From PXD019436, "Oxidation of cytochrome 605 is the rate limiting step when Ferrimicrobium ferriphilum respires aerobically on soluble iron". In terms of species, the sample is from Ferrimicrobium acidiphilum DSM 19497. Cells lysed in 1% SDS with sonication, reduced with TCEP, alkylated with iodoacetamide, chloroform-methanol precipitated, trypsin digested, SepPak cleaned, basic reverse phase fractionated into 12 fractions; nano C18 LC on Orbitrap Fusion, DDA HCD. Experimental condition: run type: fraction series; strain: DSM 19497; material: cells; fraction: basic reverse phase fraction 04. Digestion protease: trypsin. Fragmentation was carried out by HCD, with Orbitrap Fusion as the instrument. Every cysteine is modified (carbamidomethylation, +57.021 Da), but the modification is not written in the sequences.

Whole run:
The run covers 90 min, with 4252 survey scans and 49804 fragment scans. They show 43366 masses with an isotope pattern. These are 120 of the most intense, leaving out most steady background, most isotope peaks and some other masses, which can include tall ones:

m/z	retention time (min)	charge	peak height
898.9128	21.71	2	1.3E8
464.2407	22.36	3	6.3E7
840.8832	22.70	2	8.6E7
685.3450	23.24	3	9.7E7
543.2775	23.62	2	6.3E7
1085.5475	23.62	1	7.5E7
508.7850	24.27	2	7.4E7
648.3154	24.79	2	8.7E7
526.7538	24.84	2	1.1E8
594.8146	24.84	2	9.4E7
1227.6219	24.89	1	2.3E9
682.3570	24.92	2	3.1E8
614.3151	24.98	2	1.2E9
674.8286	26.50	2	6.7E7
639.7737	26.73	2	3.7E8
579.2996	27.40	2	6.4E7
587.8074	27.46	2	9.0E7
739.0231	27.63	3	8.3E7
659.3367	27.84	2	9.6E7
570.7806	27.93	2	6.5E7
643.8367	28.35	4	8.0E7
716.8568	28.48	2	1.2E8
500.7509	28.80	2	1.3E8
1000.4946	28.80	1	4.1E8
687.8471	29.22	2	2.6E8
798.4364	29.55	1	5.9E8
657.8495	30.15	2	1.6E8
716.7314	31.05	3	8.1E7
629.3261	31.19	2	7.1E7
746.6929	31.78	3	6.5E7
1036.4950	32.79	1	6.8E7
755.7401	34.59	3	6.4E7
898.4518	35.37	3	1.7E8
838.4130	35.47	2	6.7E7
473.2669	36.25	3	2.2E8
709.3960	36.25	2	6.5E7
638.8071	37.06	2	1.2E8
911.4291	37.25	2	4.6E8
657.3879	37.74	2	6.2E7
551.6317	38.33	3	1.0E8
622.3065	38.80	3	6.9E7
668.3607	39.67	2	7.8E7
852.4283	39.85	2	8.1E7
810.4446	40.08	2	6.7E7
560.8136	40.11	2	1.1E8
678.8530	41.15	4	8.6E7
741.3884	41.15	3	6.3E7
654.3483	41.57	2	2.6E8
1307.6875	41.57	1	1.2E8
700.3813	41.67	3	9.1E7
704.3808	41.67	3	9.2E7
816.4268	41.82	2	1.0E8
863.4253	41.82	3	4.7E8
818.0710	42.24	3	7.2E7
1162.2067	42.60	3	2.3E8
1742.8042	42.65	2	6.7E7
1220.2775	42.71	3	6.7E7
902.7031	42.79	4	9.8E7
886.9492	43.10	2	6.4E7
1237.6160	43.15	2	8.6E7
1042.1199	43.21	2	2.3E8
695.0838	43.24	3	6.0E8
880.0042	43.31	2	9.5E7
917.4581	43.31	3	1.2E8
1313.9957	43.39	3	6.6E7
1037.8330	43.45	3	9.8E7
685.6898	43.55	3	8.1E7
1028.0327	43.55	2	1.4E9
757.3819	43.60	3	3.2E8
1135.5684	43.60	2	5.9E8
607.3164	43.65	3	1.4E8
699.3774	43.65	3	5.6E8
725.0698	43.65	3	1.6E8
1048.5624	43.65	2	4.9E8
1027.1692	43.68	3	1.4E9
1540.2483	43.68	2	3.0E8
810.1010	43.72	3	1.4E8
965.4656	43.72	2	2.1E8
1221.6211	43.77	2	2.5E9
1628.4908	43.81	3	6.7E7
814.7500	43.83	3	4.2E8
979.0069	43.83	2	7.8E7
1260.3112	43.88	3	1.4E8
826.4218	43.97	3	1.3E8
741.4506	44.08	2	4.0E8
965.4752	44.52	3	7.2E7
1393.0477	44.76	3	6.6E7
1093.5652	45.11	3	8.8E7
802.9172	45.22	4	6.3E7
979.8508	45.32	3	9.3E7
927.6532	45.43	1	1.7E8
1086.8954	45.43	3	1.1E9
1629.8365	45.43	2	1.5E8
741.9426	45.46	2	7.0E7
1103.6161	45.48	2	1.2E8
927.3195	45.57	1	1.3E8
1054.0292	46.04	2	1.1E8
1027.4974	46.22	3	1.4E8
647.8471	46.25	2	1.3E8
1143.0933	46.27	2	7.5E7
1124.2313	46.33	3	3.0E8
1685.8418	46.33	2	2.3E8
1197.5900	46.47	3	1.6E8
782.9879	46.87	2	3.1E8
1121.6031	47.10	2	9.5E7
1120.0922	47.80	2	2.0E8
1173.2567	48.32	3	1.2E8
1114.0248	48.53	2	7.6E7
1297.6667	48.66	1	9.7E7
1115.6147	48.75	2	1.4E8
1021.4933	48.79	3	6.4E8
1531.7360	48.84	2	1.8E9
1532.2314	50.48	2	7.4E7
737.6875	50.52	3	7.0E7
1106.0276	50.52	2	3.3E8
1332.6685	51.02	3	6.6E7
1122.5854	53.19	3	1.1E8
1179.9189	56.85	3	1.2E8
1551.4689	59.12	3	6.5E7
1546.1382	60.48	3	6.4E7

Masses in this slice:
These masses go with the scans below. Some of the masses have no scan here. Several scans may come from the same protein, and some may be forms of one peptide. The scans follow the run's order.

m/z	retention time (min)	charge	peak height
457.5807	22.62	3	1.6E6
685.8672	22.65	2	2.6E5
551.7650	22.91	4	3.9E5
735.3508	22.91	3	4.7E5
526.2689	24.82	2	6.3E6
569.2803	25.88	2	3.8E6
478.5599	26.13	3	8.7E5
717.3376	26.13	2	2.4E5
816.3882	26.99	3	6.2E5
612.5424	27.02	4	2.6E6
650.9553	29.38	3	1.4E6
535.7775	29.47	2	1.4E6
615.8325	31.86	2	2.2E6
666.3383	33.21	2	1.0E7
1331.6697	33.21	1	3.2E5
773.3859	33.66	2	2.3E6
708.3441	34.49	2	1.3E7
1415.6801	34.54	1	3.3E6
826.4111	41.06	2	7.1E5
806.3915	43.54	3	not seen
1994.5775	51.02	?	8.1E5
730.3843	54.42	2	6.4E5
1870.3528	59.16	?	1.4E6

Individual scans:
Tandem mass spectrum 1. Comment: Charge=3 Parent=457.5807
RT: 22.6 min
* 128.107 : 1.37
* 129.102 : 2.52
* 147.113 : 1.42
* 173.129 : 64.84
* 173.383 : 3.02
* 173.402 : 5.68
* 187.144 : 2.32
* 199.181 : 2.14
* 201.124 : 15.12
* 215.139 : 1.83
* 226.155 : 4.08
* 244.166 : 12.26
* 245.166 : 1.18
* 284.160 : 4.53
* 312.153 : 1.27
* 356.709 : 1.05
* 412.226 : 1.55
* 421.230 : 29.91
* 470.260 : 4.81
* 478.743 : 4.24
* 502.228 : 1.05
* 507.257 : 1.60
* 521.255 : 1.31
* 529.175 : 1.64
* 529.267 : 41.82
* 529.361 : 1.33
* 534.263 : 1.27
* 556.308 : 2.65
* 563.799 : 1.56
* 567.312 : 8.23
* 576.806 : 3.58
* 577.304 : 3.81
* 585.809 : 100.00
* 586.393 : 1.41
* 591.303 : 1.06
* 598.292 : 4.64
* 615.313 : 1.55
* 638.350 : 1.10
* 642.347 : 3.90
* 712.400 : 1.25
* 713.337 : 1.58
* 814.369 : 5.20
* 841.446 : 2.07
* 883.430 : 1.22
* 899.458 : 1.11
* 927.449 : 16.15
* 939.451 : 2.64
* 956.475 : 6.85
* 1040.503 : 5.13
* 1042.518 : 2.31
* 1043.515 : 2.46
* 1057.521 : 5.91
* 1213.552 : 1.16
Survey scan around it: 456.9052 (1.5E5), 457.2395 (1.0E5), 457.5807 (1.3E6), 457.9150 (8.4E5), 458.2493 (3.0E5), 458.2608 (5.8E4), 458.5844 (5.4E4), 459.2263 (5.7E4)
Assignments: y1 +K 147.113, y2 +P 244.166, y5 +PTN 556.308, y6 +R 712.400, y6^2 356.709, y7 +E 841.446, y7^2 421.230, y8 +D 956.475, y8^2 478.743, y9 +T 1057.521, y9^2 529.267, y10^2 +I 585.809, y11^2 +L 642.347, b2 +SL 201.124, y1-H2O 129.102, y2-H2O 226.155, y7-H2O^2 412.226, y8-NH3 939.451, y9-NH3 1040.503, y10-H2O^2 576.806, y10-NH3^2 577.304, a2 173.129, internal-IT-CO 187.144, internal-IT 215.139, internal-TDER 502.228
Best match: SLITDERPTNPK [secure]

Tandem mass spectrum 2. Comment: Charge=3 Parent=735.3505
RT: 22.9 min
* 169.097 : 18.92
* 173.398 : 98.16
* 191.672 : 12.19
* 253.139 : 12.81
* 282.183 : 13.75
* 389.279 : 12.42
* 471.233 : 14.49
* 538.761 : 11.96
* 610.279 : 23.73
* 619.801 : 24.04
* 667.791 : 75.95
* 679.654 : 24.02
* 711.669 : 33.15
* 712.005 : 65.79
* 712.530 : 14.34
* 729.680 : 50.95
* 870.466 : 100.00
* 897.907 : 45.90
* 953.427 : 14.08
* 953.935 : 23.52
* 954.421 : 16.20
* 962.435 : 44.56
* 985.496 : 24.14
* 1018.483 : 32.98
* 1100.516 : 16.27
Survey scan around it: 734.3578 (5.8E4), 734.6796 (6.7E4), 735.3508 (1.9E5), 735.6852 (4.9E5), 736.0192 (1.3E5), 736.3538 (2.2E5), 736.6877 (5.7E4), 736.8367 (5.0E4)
Assignments: y8 870.466, y9 +D 985.496, y10 +D 1100.516, y16^2 897.907, y18^2 +IQ 1018.483, y19^3 +P 711.669, b2 +AP 169.097, b3 +I 282.183, b11^2 610.279, b12^2 +D 667.791, y17-NH3^2 953.427, precursor-NH3^3 729.680, y19^3 iso1 712.005, y17-NH3^2 iso1 953.935
Best match: APIQGHYAEHDDPSSPEVVR [probable]

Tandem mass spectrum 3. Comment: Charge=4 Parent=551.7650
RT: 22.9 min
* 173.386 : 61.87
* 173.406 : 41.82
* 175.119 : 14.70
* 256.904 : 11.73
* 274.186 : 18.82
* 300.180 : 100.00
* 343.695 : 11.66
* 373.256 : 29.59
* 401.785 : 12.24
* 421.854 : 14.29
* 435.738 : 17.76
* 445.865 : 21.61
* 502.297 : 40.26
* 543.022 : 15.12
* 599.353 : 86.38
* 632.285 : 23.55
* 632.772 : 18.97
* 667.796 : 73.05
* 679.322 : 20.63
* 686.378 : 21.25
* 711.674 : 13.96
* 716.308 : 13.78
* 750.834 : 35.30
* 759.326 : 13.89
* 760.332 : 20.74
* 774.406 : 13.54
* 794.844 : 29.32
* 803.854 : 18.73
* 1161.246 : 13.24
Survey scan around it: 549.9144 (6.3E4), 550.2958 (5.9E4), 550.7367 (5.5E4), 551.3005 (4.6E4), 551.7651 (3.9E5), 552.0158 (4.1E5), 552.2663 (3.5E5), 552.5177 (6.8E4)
Assignments: y1 +R 175.119, y2 +V 274.186, y3 +V 373.256, y4 +E 502.297, y5 +P 599.353, y5^2 300.180, y6 +S 686.378, y6^2 343.695, y8^2 +PS 435.738, y18^3 679.322, y19^3 +P 711.674, b12^2 667.796, b13^2 +P 716.308, b14-H2O^2 750.834, b15-NH3^2 794.844
Best match: APIQGHYAEHDDPSSPEVVR [secure]

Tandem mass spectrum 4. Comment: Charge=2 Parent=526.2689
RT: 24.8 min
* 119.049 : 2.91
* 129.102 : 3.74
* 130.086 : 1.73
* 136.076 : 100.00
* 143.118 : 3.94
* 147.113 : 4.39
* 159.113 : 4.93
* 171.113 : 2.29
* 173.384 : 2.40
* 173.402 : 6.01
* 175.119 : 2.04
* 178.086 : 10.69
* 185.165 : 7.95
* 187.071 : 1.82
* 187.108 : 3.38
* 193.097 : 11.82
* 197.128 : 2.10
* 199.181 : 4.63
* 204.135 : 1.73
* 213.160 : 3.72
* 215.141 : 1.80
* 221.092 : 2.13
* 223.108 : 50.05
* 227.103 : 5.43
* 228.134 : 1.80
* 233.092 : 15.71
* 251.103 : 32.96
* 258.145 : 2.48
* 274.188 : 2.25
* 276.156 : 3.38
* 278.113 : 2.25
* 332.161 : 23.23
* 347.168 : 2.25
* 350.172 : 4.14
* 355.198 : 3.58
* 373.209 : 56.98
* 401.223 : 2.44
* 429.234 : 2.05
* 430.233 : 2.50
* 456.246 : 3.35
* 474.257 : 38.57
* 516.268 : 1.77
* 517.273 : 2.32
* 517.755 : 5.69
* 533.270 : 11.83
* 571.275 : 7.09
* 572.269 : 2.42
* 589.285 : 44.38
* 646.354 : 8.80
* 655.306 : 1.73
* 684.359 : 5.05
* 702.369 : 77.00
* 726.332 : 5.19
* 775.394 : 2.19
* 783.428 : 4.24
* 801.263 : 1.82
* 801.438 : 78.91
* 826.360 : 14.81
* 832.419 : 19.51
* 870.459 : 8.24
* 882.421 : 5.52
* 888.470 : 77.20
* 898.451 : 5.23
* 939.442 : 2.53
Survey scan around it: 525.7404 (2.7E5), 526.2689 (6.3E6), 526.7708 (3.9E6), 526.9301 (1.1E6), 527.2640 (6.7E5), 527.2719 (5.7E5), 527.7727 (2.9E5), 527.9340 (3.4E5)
Assignments: y1 +K 147.113, y2 +E 276.156, y3 +P 373.209, y4 +T 474.257, y5 +D 589.285, y6 +I 702.369, y7 +V 801.438, y7^2 401.223, y8 +S 888.470, b2 +YS 251.103, b3 +V 350.172, y1-H2O 129.102, y1-NH3 130.086, y2-H2O 258.145, y3-H2O 355.198, y4-H2O 456.246, y5-H2O 571.275, y6-H2O 684.359, y7-H2O 783.428, y8-H2O 870.459, b2-H2O 233.092, b3-H2O 332.161, a2 223.108, precursor-NH3^2 517.755, internal-SV-CO 159.113, internal-VI-CO 185.165, internal-SV 187.108, internal-VI 213.160, internal-PE 227.103, internal-VIDT 429.234, imm(Y) 136.076
Best match: YSVIDTPEK [secure]
Looks chimeric with: GYGEISVGDR/2 at m/z 526.75, with y1 175.119, b2 221.092, b3 278.113, y3 347.168, y5 533.270, y6 646.354, y7 775.394, y8 832.419

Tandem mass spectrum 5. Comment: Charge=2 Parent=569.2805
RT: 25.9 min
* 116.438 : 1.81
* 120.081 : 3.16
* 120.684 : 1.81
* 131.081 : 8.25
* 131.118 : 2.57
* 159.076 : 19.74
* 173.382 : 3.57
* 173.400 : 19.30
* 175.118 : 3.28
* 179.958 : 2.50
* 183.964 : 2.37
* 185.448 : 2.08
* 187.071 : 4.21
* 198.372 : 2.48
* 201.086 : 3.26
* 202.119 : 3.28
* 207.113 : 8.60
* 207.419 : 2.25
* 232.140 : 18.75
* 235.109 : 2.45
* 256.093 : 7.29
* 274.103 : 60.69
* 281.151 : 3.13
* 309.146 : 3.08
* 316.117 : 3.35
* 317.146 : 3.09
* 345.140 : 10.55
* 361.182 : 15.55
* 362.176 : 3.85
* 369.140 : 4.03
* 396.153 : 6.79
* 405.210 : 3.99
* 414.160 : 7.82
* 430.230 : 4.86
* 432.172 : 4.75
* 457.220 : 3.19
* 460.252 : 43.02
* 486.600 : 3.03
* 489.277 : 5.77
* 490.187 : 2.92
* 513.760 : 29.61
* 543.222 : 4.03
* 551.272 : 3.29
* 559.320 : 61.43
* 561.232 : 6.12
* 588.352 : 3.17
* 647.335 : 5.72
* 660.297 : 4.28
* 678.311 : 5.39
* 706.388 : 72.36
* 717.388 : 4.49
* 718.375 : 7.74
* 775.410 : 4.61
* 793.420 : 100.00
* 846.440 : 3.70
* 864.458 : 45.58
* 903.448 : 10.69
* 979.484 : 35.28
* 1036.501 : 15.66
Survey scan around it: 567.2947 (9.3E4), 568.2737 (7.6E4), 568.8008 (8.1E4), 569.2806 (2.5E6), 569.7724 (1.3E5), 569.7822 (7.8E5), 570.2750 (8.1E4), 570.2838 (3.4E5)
Assignments: y1 +R 175.118, y2 +G 232.140, y3 +E 361.182, y4 +V 460.252, y5 +V 559.320, y6 +F 706.388, y7 +S 793.420, y8 +A 864.458, y9 +D 979.484, y10 +G 1036.501, b2 +TG 159.076, b3 +D 274.103, b4 +A 345.140, b5 +S 432.172, b7 +FV 678.311, y7-H2O 775.410, y8-H2O 846.440, b3-H2O 256.093, b5-H2O 414.160, b6-H2O 561.232, b7-H2O 660.297, a2 131.081, a4 317.146, internal-DA 187.071, internal-SF-CO 207.113, internal-SF 235.109, imm(F) 120.081
Best match: TGDASFVVEGR [secure]

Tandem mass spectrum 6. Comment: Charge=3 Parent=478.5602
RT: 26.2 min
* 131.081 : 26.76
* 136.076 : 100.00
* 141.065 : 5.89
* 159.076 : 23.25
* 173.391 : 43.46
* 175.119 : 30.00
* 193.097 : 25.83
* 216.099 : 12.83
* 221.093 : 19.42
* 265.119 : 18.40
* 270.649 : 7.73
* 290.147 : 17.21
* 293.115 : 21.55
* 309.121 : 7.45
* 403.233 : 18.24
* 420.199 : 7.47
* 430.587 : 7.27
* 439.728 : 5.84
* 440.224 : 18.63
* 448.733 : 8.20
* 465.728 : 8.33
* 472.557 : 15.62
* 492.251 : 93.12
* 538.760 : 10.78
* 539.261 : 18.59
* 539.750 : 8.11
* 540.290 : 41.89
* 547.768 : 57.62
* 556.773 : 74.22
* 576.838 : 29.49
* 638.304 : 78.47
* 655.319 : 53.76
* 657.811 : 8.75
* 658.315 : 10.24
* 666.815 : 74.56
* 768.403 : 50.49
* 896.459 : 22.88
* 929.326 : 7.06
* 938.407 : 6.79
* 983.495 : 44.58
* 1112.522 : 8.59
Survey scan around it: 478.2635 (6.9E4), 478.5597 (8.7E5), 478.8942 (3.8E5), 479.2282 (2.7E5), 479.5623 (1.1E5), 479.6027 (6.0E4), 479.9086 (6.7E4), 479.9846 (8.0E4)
Assignments: y1 +R 175.119, y2 +D 290.147, y3 +L 403.233, y4 +H 540.290, y4^2 270.649, y5 +D 655.319, y6 +L 768.403, y7 +Q 896.459, y7^2 448.733, y8 +S 983.495, y8^2 492.251, y9^2 +E 556.773, y10^2 +Y 638.304, y11^2 +G 666.815, b2 +TG 159.076, y7-H2O^2 439.728, y7-NH3^2 440.224, y9-H2O^2 547.768, y11-H2O^2 657.811, b2-H2O 141.065, a2 131.081, precursor-H2O^3 472.557, internal-GY-CO 193.097, internal-SQ 216.099, internal-GY 221.093, internal-YE-CO 265.119, internal-YE 293.115, imm(Y) 136.076, y11-H2O^2 iso1 658.315
Best match: TGYESQLDHLDR [secure]

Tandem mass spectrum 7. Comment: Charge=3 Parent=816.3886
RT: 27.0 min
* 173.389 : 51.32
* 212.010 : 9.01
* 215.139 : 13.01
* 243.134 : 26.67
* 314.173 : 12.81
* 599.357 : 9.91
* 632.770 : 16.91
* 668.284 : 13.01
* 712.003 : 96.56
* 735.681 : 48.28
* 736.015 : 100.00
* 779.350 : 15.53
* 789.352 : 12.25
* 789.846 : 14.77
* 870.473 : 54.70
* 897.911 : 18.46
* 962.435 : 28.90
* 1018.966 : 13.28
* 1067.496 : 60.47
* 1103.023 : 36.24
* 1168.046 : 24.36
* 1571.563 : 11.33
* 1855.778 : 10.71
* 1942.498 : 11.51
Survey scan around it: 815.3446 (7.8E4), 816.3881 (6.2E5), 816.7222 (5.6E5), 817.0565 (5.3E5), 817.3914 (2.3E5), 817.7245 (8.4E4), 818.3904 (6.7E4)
Compared with scan 2, the neutral mass is about 243.11 Da heavier. Recurring here: scan 2's y8 and y16^2. Shifted by that mass, divided by the ion's charge: that scan's b12^2 to 789.352 (b14^2 here).
Assignments: y5 599.357, y8 +PSS 870.473, y16^2 897.911, y17^2 +Q(+0.98) 962.435, y18^2 +I 1018.966, y19^2 +P 1067.496, y19^3 712.003, y20^2 +A 1103.023, y20^3 735.681, b2 +IQ(+0.98) 243.134, b3 +A 314.173, b14^2 789.352, a2 215.139, y20^3 iso1 736.015, b14^2 iso1 789.846
Best match: IQ(+0.98)APIQ(+0.98)GHYAEHDDPSSPEVVR [probable]

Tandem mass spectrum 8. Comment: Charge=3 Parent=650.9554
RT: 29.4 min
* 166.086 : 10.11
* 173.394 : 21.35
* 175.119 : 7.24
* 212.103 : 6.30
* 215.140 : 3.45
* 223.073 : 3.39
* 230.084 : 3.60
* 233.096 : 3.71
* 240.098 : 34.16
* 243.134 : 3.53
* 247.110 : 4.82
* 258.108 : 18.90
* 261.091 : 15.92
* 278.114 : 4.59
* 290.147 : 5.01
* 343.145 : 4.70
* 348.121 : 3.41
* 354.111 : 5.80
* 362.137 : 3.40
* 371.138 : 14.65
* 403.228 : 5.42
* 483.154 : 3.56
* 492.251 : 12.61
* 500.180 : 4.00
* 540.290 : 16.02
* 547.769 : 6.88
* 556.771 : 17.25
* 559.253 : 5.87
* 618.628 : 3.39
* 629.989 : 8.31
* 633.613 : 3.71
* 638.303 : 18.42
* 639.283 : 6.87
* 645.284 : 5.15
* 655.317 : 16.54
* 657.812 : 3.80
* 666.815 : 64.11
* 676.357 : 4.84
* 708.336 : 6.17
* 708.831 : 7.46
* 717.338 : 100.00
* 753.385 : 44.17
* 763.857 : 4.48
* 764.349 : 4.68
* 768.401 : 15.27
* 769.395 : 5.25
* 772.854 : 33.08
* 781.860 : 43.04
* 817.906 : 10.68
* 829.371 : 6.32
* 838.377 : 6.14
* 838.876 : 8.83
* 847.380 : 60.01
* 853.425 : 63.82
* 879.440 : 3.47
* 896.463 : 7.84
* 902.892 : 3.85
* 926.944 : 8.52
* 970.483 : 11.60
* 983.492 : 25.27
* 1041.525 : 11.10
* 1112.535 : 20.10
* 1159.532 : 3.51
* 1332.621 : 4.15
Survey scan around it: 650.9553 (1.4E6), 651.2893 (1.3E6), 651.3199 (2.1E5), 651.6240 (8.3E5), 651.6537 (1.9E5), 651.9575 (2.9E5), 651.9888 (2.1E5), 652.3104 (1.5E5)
Relative to scan 6, this peptide measures about 517.19 Da heavier. Recurring here: that scan's y5, y6, y7, y8, y8^2, y9^2, y10^2 and y11^2.
Assignments: y1 +R 175.119, y2 +D 290.147, y3 +L 403.228, y4 +H 540.290, y5 +D 655.317, y6 +L 768.401, y7 +Q 896.463, y8 +S 983.492, y8^2 492.251, y9 +E 1112.535, y9^2 556.771, y10^2 +Y 638.303, y11 +G 1332.621, y11^2 666.815, y12^2 +T 717.338, y13^2 +E 781.860, y14^2 +M 847.380, b2 +EQ 258.108, y7-NH3 879.440, y9-H2O^2 547.769, y11-H2O^2 657.812, y12-H2O^2 708.336, y12-NH3^2 708.831, y13-H2O^2 772.854, y14-H2O^2 838.377, y15-NH3^2 902.892, b2-H2O 240.098, b3-H2O 371.138, b4-H2O 500.180, precursor-NH3^3 645.284, internal-ME-CO 233.096, internal-ME 261.091, internal-MET 362.137, y14-H2O^2 iso1 838.876
Best match: EQMETGYESQLDHLDR [secure]

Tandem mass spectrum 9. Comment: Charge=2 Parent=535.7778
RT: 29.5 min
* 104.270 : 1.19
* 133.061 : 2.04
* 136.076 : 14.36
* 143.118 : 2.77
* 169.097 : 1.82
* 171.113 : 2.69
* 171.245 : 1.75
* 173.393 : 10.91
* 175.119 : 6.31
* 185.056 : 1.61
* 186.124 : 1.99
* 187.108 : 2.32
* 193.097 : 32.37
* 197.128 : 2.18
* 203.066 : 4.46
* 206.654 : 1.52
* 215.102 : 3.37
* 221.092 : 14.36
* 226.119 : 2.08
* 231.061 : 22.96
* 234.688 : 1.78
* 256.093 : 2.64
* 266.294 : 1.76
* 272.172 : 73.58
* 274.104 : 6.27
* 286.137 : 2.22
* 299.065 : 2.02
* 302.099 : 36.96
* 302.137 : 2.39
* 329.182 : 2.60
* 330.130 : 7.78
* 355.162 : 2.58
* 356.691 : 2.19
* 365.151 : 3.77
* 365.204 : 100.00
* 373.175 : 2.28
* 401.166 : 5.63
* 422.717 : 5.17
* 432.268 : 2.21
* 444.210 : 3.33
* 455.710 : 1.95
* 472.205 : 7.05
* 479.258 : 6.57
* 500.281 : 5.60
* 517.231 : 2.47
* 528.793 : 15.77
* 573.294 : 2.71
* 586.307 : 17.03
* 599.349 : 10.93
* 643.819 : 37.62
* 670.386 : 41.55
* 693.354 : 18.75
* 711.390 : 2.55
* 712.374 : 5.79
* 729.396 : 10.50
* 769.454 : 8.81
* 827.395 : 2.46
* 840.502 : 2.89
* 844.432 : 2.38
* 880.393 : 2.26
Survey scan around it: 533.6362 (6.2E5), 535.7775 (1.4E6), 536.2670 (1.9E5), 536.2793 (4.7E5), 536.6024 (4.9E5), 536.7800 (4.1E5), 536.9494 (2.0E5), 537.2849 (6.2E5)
Assignments: y1 +R 175.119, y2 +P 272.172, y4 +LD 500.281, y5 +V 599.349, y6 +A 670.386, y7 +V 769.454, y8 +A 840.502, b2 +DD 231.061, b3 +A 302.099, b4 +V 401.166, b5 +A 472.205, a2 203.066, a3 274.104, a4 373.175, a5 444.210
Best match: DDAVAVLDPR [secure]

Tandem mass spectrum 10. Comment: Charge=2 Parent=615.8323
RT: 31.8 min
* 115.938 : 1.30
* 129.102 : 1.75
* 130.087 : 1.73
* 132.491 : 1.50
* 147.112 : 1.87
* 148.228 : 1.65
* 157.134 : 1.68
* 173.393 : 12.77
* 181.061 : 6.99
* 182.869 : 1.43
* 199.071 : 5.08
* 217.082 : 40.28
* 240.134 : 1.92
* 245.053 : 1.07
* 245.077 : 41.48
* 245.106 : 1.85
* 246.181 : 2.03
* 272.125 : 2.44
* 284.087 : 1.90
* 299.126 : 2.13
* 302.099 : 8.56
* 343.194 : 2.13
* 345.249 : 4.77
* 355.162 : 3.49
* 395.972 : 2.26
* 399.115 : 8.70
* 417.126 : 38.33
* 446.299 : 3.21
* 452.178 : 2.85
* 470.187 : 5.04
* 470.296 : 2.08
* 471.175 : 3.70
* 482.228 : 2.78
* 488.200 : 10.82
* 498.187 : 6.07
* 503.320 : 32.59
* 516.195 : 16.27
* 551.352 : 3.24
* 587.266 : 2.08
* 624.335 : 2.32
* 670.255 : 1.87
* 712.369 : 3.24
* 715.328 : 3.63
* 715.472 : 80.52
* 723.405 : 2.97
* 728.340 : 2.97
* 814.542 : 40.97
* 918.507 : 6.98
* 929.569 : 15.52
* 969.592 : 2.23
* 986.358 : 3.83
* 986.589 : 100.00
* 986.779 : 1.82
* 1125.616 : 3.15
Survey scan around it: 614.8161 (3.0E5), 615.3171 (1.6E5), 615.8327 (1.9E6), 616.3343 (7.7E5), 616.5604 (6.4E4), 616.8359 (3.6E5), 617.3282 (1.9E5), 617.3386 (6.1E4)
Assignments: y1 +K 147.112, y2 +V 246.181, y3 +V 345.249, y4 +T 446.299, y5 +G 503.320, y7 +VI 715.472, y8 +V 814.542, y9 +D 929.569, y10 +G 986.589, b2 +DE 245.077, b3 +G 302.099, b4 +D 417.126, b5 +V 516.195, b7 +VI 728.340, y1-H2O 129.102, y1-NH3 130.087, b3-H2O 284.087, b4-H2O 399.115, b5-H2O 498.187, a2 217.082, a5 488.200, internal-GDV 272.125
Best match: DEGDVVIGTVVK [secure]

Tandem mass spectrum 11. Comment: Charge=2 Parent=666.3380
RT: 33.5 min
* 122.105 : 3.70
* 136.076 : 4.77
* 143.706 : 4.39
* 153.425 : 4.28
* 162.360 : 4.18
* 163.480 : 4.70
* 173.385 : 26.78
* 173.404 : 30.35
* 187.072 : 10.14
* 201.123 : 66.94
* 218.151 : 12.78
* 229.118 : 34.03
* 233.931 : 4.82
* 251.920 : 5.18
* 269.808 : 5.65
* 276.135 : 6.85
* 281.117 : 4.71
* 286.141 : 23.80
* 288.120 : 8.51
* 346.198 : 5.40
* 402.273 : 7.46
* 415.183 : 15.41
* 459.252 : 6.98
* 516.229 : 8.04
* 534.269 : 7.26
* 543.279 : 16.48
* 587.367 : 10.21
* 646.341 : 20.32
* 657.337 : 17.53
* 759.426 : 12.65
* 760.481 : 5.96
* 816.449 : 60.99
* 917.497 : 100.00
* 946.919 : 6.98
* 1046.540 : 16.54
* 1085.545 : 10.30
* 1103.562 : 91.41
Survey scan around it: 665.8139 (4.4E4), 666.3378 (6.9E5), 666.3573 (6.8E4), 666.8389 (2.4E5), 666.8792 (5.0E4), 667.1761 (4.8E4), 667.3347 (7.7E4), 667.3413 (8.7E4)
Assignments: y2 +AK 218.151, y4 +AI 402.273, y6 +ED 646.341, y7 +L 759.426, y8 +G 816.449, y9 +T 917.497, y9^2 459.252, y10 +E 1046.540, y11 +G 1103.562, b2 +DL 229.118, b3 +G 286.141, b4 +E 415.183, b5 +T 516.229, y11-H2O 1085.545, y11-H2O^2 543.279, a2 201.123, precursor-H2O^2 657.337, internal-GE 187.072, internal-GET 288.120
Best match: DLGETGLEDAIAK [secure]

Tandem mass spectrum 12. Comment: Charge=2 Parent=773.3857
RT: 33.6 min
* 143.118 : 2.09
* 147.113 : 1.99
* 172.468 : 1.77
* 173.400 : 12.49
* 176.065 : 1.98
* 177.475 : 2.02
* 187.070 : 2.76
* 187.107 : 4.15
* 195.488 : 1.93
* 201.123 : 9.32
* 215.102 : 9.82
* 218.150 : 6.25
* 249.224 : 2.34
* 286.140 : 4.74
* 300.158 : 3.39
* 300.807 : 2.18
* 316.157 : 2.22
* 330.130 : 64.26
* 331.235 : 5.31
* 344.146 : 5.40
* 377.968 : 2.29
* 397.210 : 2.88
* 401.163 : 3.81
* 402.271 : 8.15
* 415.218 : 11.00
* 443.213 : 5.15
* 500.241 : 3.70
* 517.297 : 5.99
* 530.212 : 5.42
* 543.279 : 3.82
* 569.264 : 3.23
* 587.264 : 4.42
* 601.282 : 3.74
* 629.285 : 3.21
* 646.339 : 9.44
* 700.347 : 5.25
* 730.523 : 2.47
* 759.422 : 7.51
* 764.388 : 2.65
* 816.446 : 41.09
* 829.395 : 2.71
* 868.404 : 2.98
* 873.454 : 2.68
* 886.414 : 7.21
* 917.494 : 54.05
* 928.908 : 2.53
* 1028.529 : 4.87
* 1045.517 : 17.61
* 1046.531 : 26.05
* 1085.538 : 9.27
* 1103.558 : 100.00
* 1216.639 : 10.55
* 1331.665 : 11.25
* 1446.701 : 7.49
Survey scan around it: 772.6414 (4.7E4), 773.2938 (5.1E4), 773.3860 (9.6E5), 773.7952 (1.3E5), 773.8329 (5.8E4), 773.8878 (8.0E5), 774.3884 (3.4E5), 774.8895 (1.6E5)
Compared with scan 11, this peptide measures about 214.10 Da heavier. Recurring here: that scan's y2, y4, y6, y7, y8, y9, y10 and y11. Shifted by that mass: that scan's b2 to 443.213 (b4 here), b3 to 500.241 (b5 here).
Assignments: y1 +K 147.113, y2 +A 218.150, y3 +I 331.235, y4 +A 402.271, y5 +D 517.297, y6 +E 646.339, y7 +L 759.422, y8 +G 816.446, y9 +T 917.494, y10 +E 1046.531, y11 +G 1103.558, y12 +L 1216.639, y13 +D 1331.665, y14 +D 1446.701, b2 +VD 215.102, b3 +D 330.130, b4 +L 443.213, b5 +G 500.241, y2-NH3 201.123, y10-H2O 1028.529, y11-H2O 1085.538, y11-H2O^2 543.279, a2 187.107, a4 415.218, precursor-H2O^2 764.388, internal-GE 187.070, internal-DLG 286.140, internal-LGE 300.158, internal-DDL 344.146, internal-DDLG 401.163
Best match: VDDLGETGLEDAIAK [secure]

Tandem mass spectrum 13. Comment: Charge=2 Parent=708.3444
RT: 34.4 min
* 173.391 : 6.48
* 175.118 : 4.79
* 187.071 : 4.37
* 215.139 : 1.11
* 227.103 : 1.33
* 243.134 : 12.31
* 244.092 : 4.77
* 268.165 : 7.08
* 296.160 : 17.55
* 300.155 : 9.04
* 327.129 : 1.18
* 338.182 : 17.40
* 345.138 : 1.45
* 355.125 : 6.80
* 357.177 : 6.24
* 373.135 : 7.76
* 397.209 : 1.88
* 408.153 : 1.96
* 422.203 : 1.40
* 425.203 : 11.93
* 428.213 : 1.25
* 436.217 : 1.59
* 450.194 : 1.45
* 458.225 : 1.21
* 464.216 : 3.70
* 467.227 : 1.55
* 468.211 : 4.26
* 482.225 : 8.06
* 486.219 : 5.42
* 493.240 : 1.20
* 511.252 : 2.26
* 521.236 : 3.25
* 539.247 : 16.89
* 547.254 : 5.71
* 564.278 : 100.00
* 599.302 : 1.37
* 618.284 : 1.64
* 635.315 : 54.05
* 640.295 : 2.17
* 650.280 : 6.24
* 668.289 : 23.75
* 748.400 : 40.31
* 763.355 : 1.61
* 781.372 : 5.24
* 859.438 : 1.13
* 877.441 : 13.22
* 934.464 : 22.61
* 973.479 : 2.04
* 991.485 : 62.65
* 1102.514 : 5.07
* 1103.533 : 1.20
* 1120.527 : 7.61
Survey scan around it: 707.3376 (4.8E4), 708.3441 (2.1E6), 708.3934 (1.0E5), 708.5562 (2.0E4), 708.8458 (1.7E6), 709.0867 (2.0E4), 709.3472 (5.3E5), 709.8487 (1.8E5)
Assignments: y1 +R 175.118, y2 +Y 338.182, y3 +E 467.227, y4 +P 564.278, y5 +A 635.315, y6 +L 748.400, y7 +E 877.441, y8 +G 934.464, y9 +G 991.485, y10 +E 1120.527, b3 +(-17.03)-QAL 296.160, b4 +E 425.203, b5 +G 482.225, b6 +G 539.247, b7 +E 668.289, b8 +L 781.372, y4-NH3 547.254, y5-NH3 618.284, y7-H2O 859.438, y9-H2O 973.479, y10-H2O 1102.514, b5-H2O 464.216, b6-H2O 521.236, b7-H2O 650.280, a3 268.165, a4 397.209, a6 511.252, a7 640.295, internal-EG 187.071, internal-LE-CO 215.139, internal-PE 227.103, internal-LE 243.134, internal-EGG 244.092, internal-LEG 300.155, internal-LEGG 357.177, internal-EGGE 373.135
Best match: (-17.03)-QALEGGELAPEYR [secure]

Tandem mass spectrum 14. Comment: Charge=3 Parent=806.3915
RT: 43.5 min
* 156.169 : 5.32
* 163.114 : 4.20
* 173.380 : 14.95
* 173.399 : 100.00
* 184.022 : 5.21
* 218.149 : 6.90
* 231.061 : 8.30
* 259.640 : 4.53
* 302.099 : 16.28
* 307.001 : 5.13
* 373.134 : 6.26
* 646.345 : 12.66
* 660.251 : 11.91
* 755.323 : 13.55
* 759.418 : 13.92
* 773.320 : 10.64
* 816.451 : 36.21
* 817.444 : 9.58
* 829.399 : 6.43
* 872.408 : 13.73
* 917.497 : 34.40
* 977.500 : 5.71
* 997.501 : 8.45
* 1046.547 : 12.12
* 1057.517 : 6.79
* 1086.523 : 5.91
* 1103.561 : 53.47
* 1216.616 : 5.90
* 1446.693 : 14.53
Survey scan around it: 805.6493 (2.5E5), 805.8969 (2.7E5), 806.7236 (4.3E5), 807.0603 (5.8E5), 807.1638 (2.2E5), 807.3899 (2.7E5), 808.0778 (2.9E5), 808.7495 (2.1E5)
Relative to scan 12, this peptide measures about 871.40 Da heavier. Shared peaks include that scan's y2, y6, y7, y8, y9, y10, y11 and y14.
Assignments: y2 +AK 218.149, y6 646.345, y7 +L 759.418, y8 +G 816.451, y9 +T 917.497, y10 +E 1046.547, y11 +G 1103.561, y14 +DDL 1446.693, b2 +DD 231.061, b3 +A 302.099, b4 +A 373.134, b7 +ADT 660.251, b8 +I 773.320, b9 +V 872.408, y11-NH3 1086.523, b8-H2O 755.323
Best match: DDAAADTIVVDDLGETGLEDAIAK [secure]

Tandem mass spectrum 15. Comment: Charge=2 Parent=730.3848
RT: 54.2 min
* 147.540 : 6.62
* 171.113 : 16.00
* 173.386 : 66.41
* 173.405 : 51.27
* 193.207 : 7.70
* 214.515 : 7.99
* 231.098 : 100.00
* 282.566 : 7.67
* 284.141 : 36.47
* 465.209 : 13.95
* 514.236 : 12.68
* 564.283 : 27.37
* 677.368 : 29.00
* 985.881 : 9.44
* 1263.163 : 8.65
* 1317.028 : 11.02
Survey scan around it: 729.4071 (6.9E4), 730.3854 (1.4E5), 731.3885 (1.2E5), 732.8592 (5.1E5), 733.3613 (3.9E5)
Assignments: y2 +PD 231.098, y4 +PW 514.236, b2 +AV 171.113, b6 677.368, internal-PFYGV 564.283
Best match: AVVPFYGVIPWPD [probable]

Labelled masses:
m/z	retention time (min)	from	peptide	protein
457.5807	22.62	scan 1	SLITDERPTNPK	hsdR
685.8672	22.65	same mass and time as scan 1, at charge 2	SLITDERPTNPK	hsdR
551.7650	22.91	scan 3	APIQGHYAEHDDPSSPEVVR	clcD1
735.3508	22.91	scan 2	APIQGHYAEHDDPSSPEVVR	clcD1
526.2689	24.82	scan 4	YSVIDTPEK	hsdR
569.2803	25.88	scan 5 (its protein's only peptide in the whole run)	TGDASFVVEGR	obg (rests on one peptide)
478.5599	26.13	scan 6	TGYESQLDHLDR	Uncharacterized protein (A0A0D8FVP2)
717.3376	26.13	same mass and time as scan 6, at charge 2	TGYESQLDHLDR	Uncharacterized protein (A0A0D8FVP2)
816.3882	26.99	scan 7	IQ(+0.98)APIQ(+0.98)GHYAEHDDPSSPEVVR	clcD1
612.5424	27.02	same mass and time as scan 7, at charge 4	IQ(+0.98)APIQ(+0.98)GHYAEHDDPSSPEVVR	clcD1
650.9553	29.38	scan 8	EQMETGYESQLDHLDR	Uncharacterized protein (A0A0D8FVP2)
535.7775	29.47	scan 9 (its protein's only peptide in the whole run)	DDAVAVLDPR	fadK1 (rests on one peptide)
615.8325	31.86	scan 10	DEGDVVIGTVVK	rpsA
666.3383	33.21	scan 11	DLGETGLEDAIAK	rpsA
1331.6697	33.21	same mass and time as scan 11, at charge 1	DLGETGLEDAIAK	rpsA
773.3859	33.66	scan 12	VDDLGETGLEDAIAK	rpsA
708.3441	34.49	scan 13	(-17.03)-QALEGGELAPEYR	rpsA
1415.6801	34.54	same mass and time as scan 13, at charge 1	(-17.03)-QALEGGELAPEYR	rpsA
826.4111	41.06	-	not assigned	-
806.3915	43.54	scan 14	DDAAADTIVVDDLGETGLEDAIAK	rpsA
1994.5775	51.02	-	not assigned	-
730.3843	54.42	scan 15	AVVPFYGVIPWPD	clcD1
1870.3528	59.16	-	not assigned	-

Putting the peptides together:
- Scans 1 and 4: 2 peptides of Type I restriction enzyme endonuclease subunit (hsdR, A0A0D8FU28). These scans cover residues 195-203 and 894-905 of its 1028 residues.
- Scans 2, 3, 7 and 15: 3 peptides of Carboxymethylenebutenolidase (clcD1, A0A0D8FWP9). These scans cover residues 130-142 and 150-171 of its 227 residues.
- Scans 6 and 8: 2 peptides of Uncharacterized protein (FEAC_07740, A0A0D8FVP2). These scans cover residues 5-20 of its 264 residues.
- Scans 10, 11, 12, 13 and 14: 5 peptides of 30S ribosomal protein S1 (rpsA, A0A0D8FSJ1). These scans cover residues 12-35, 41-52 and 371-383 of its 414 residues.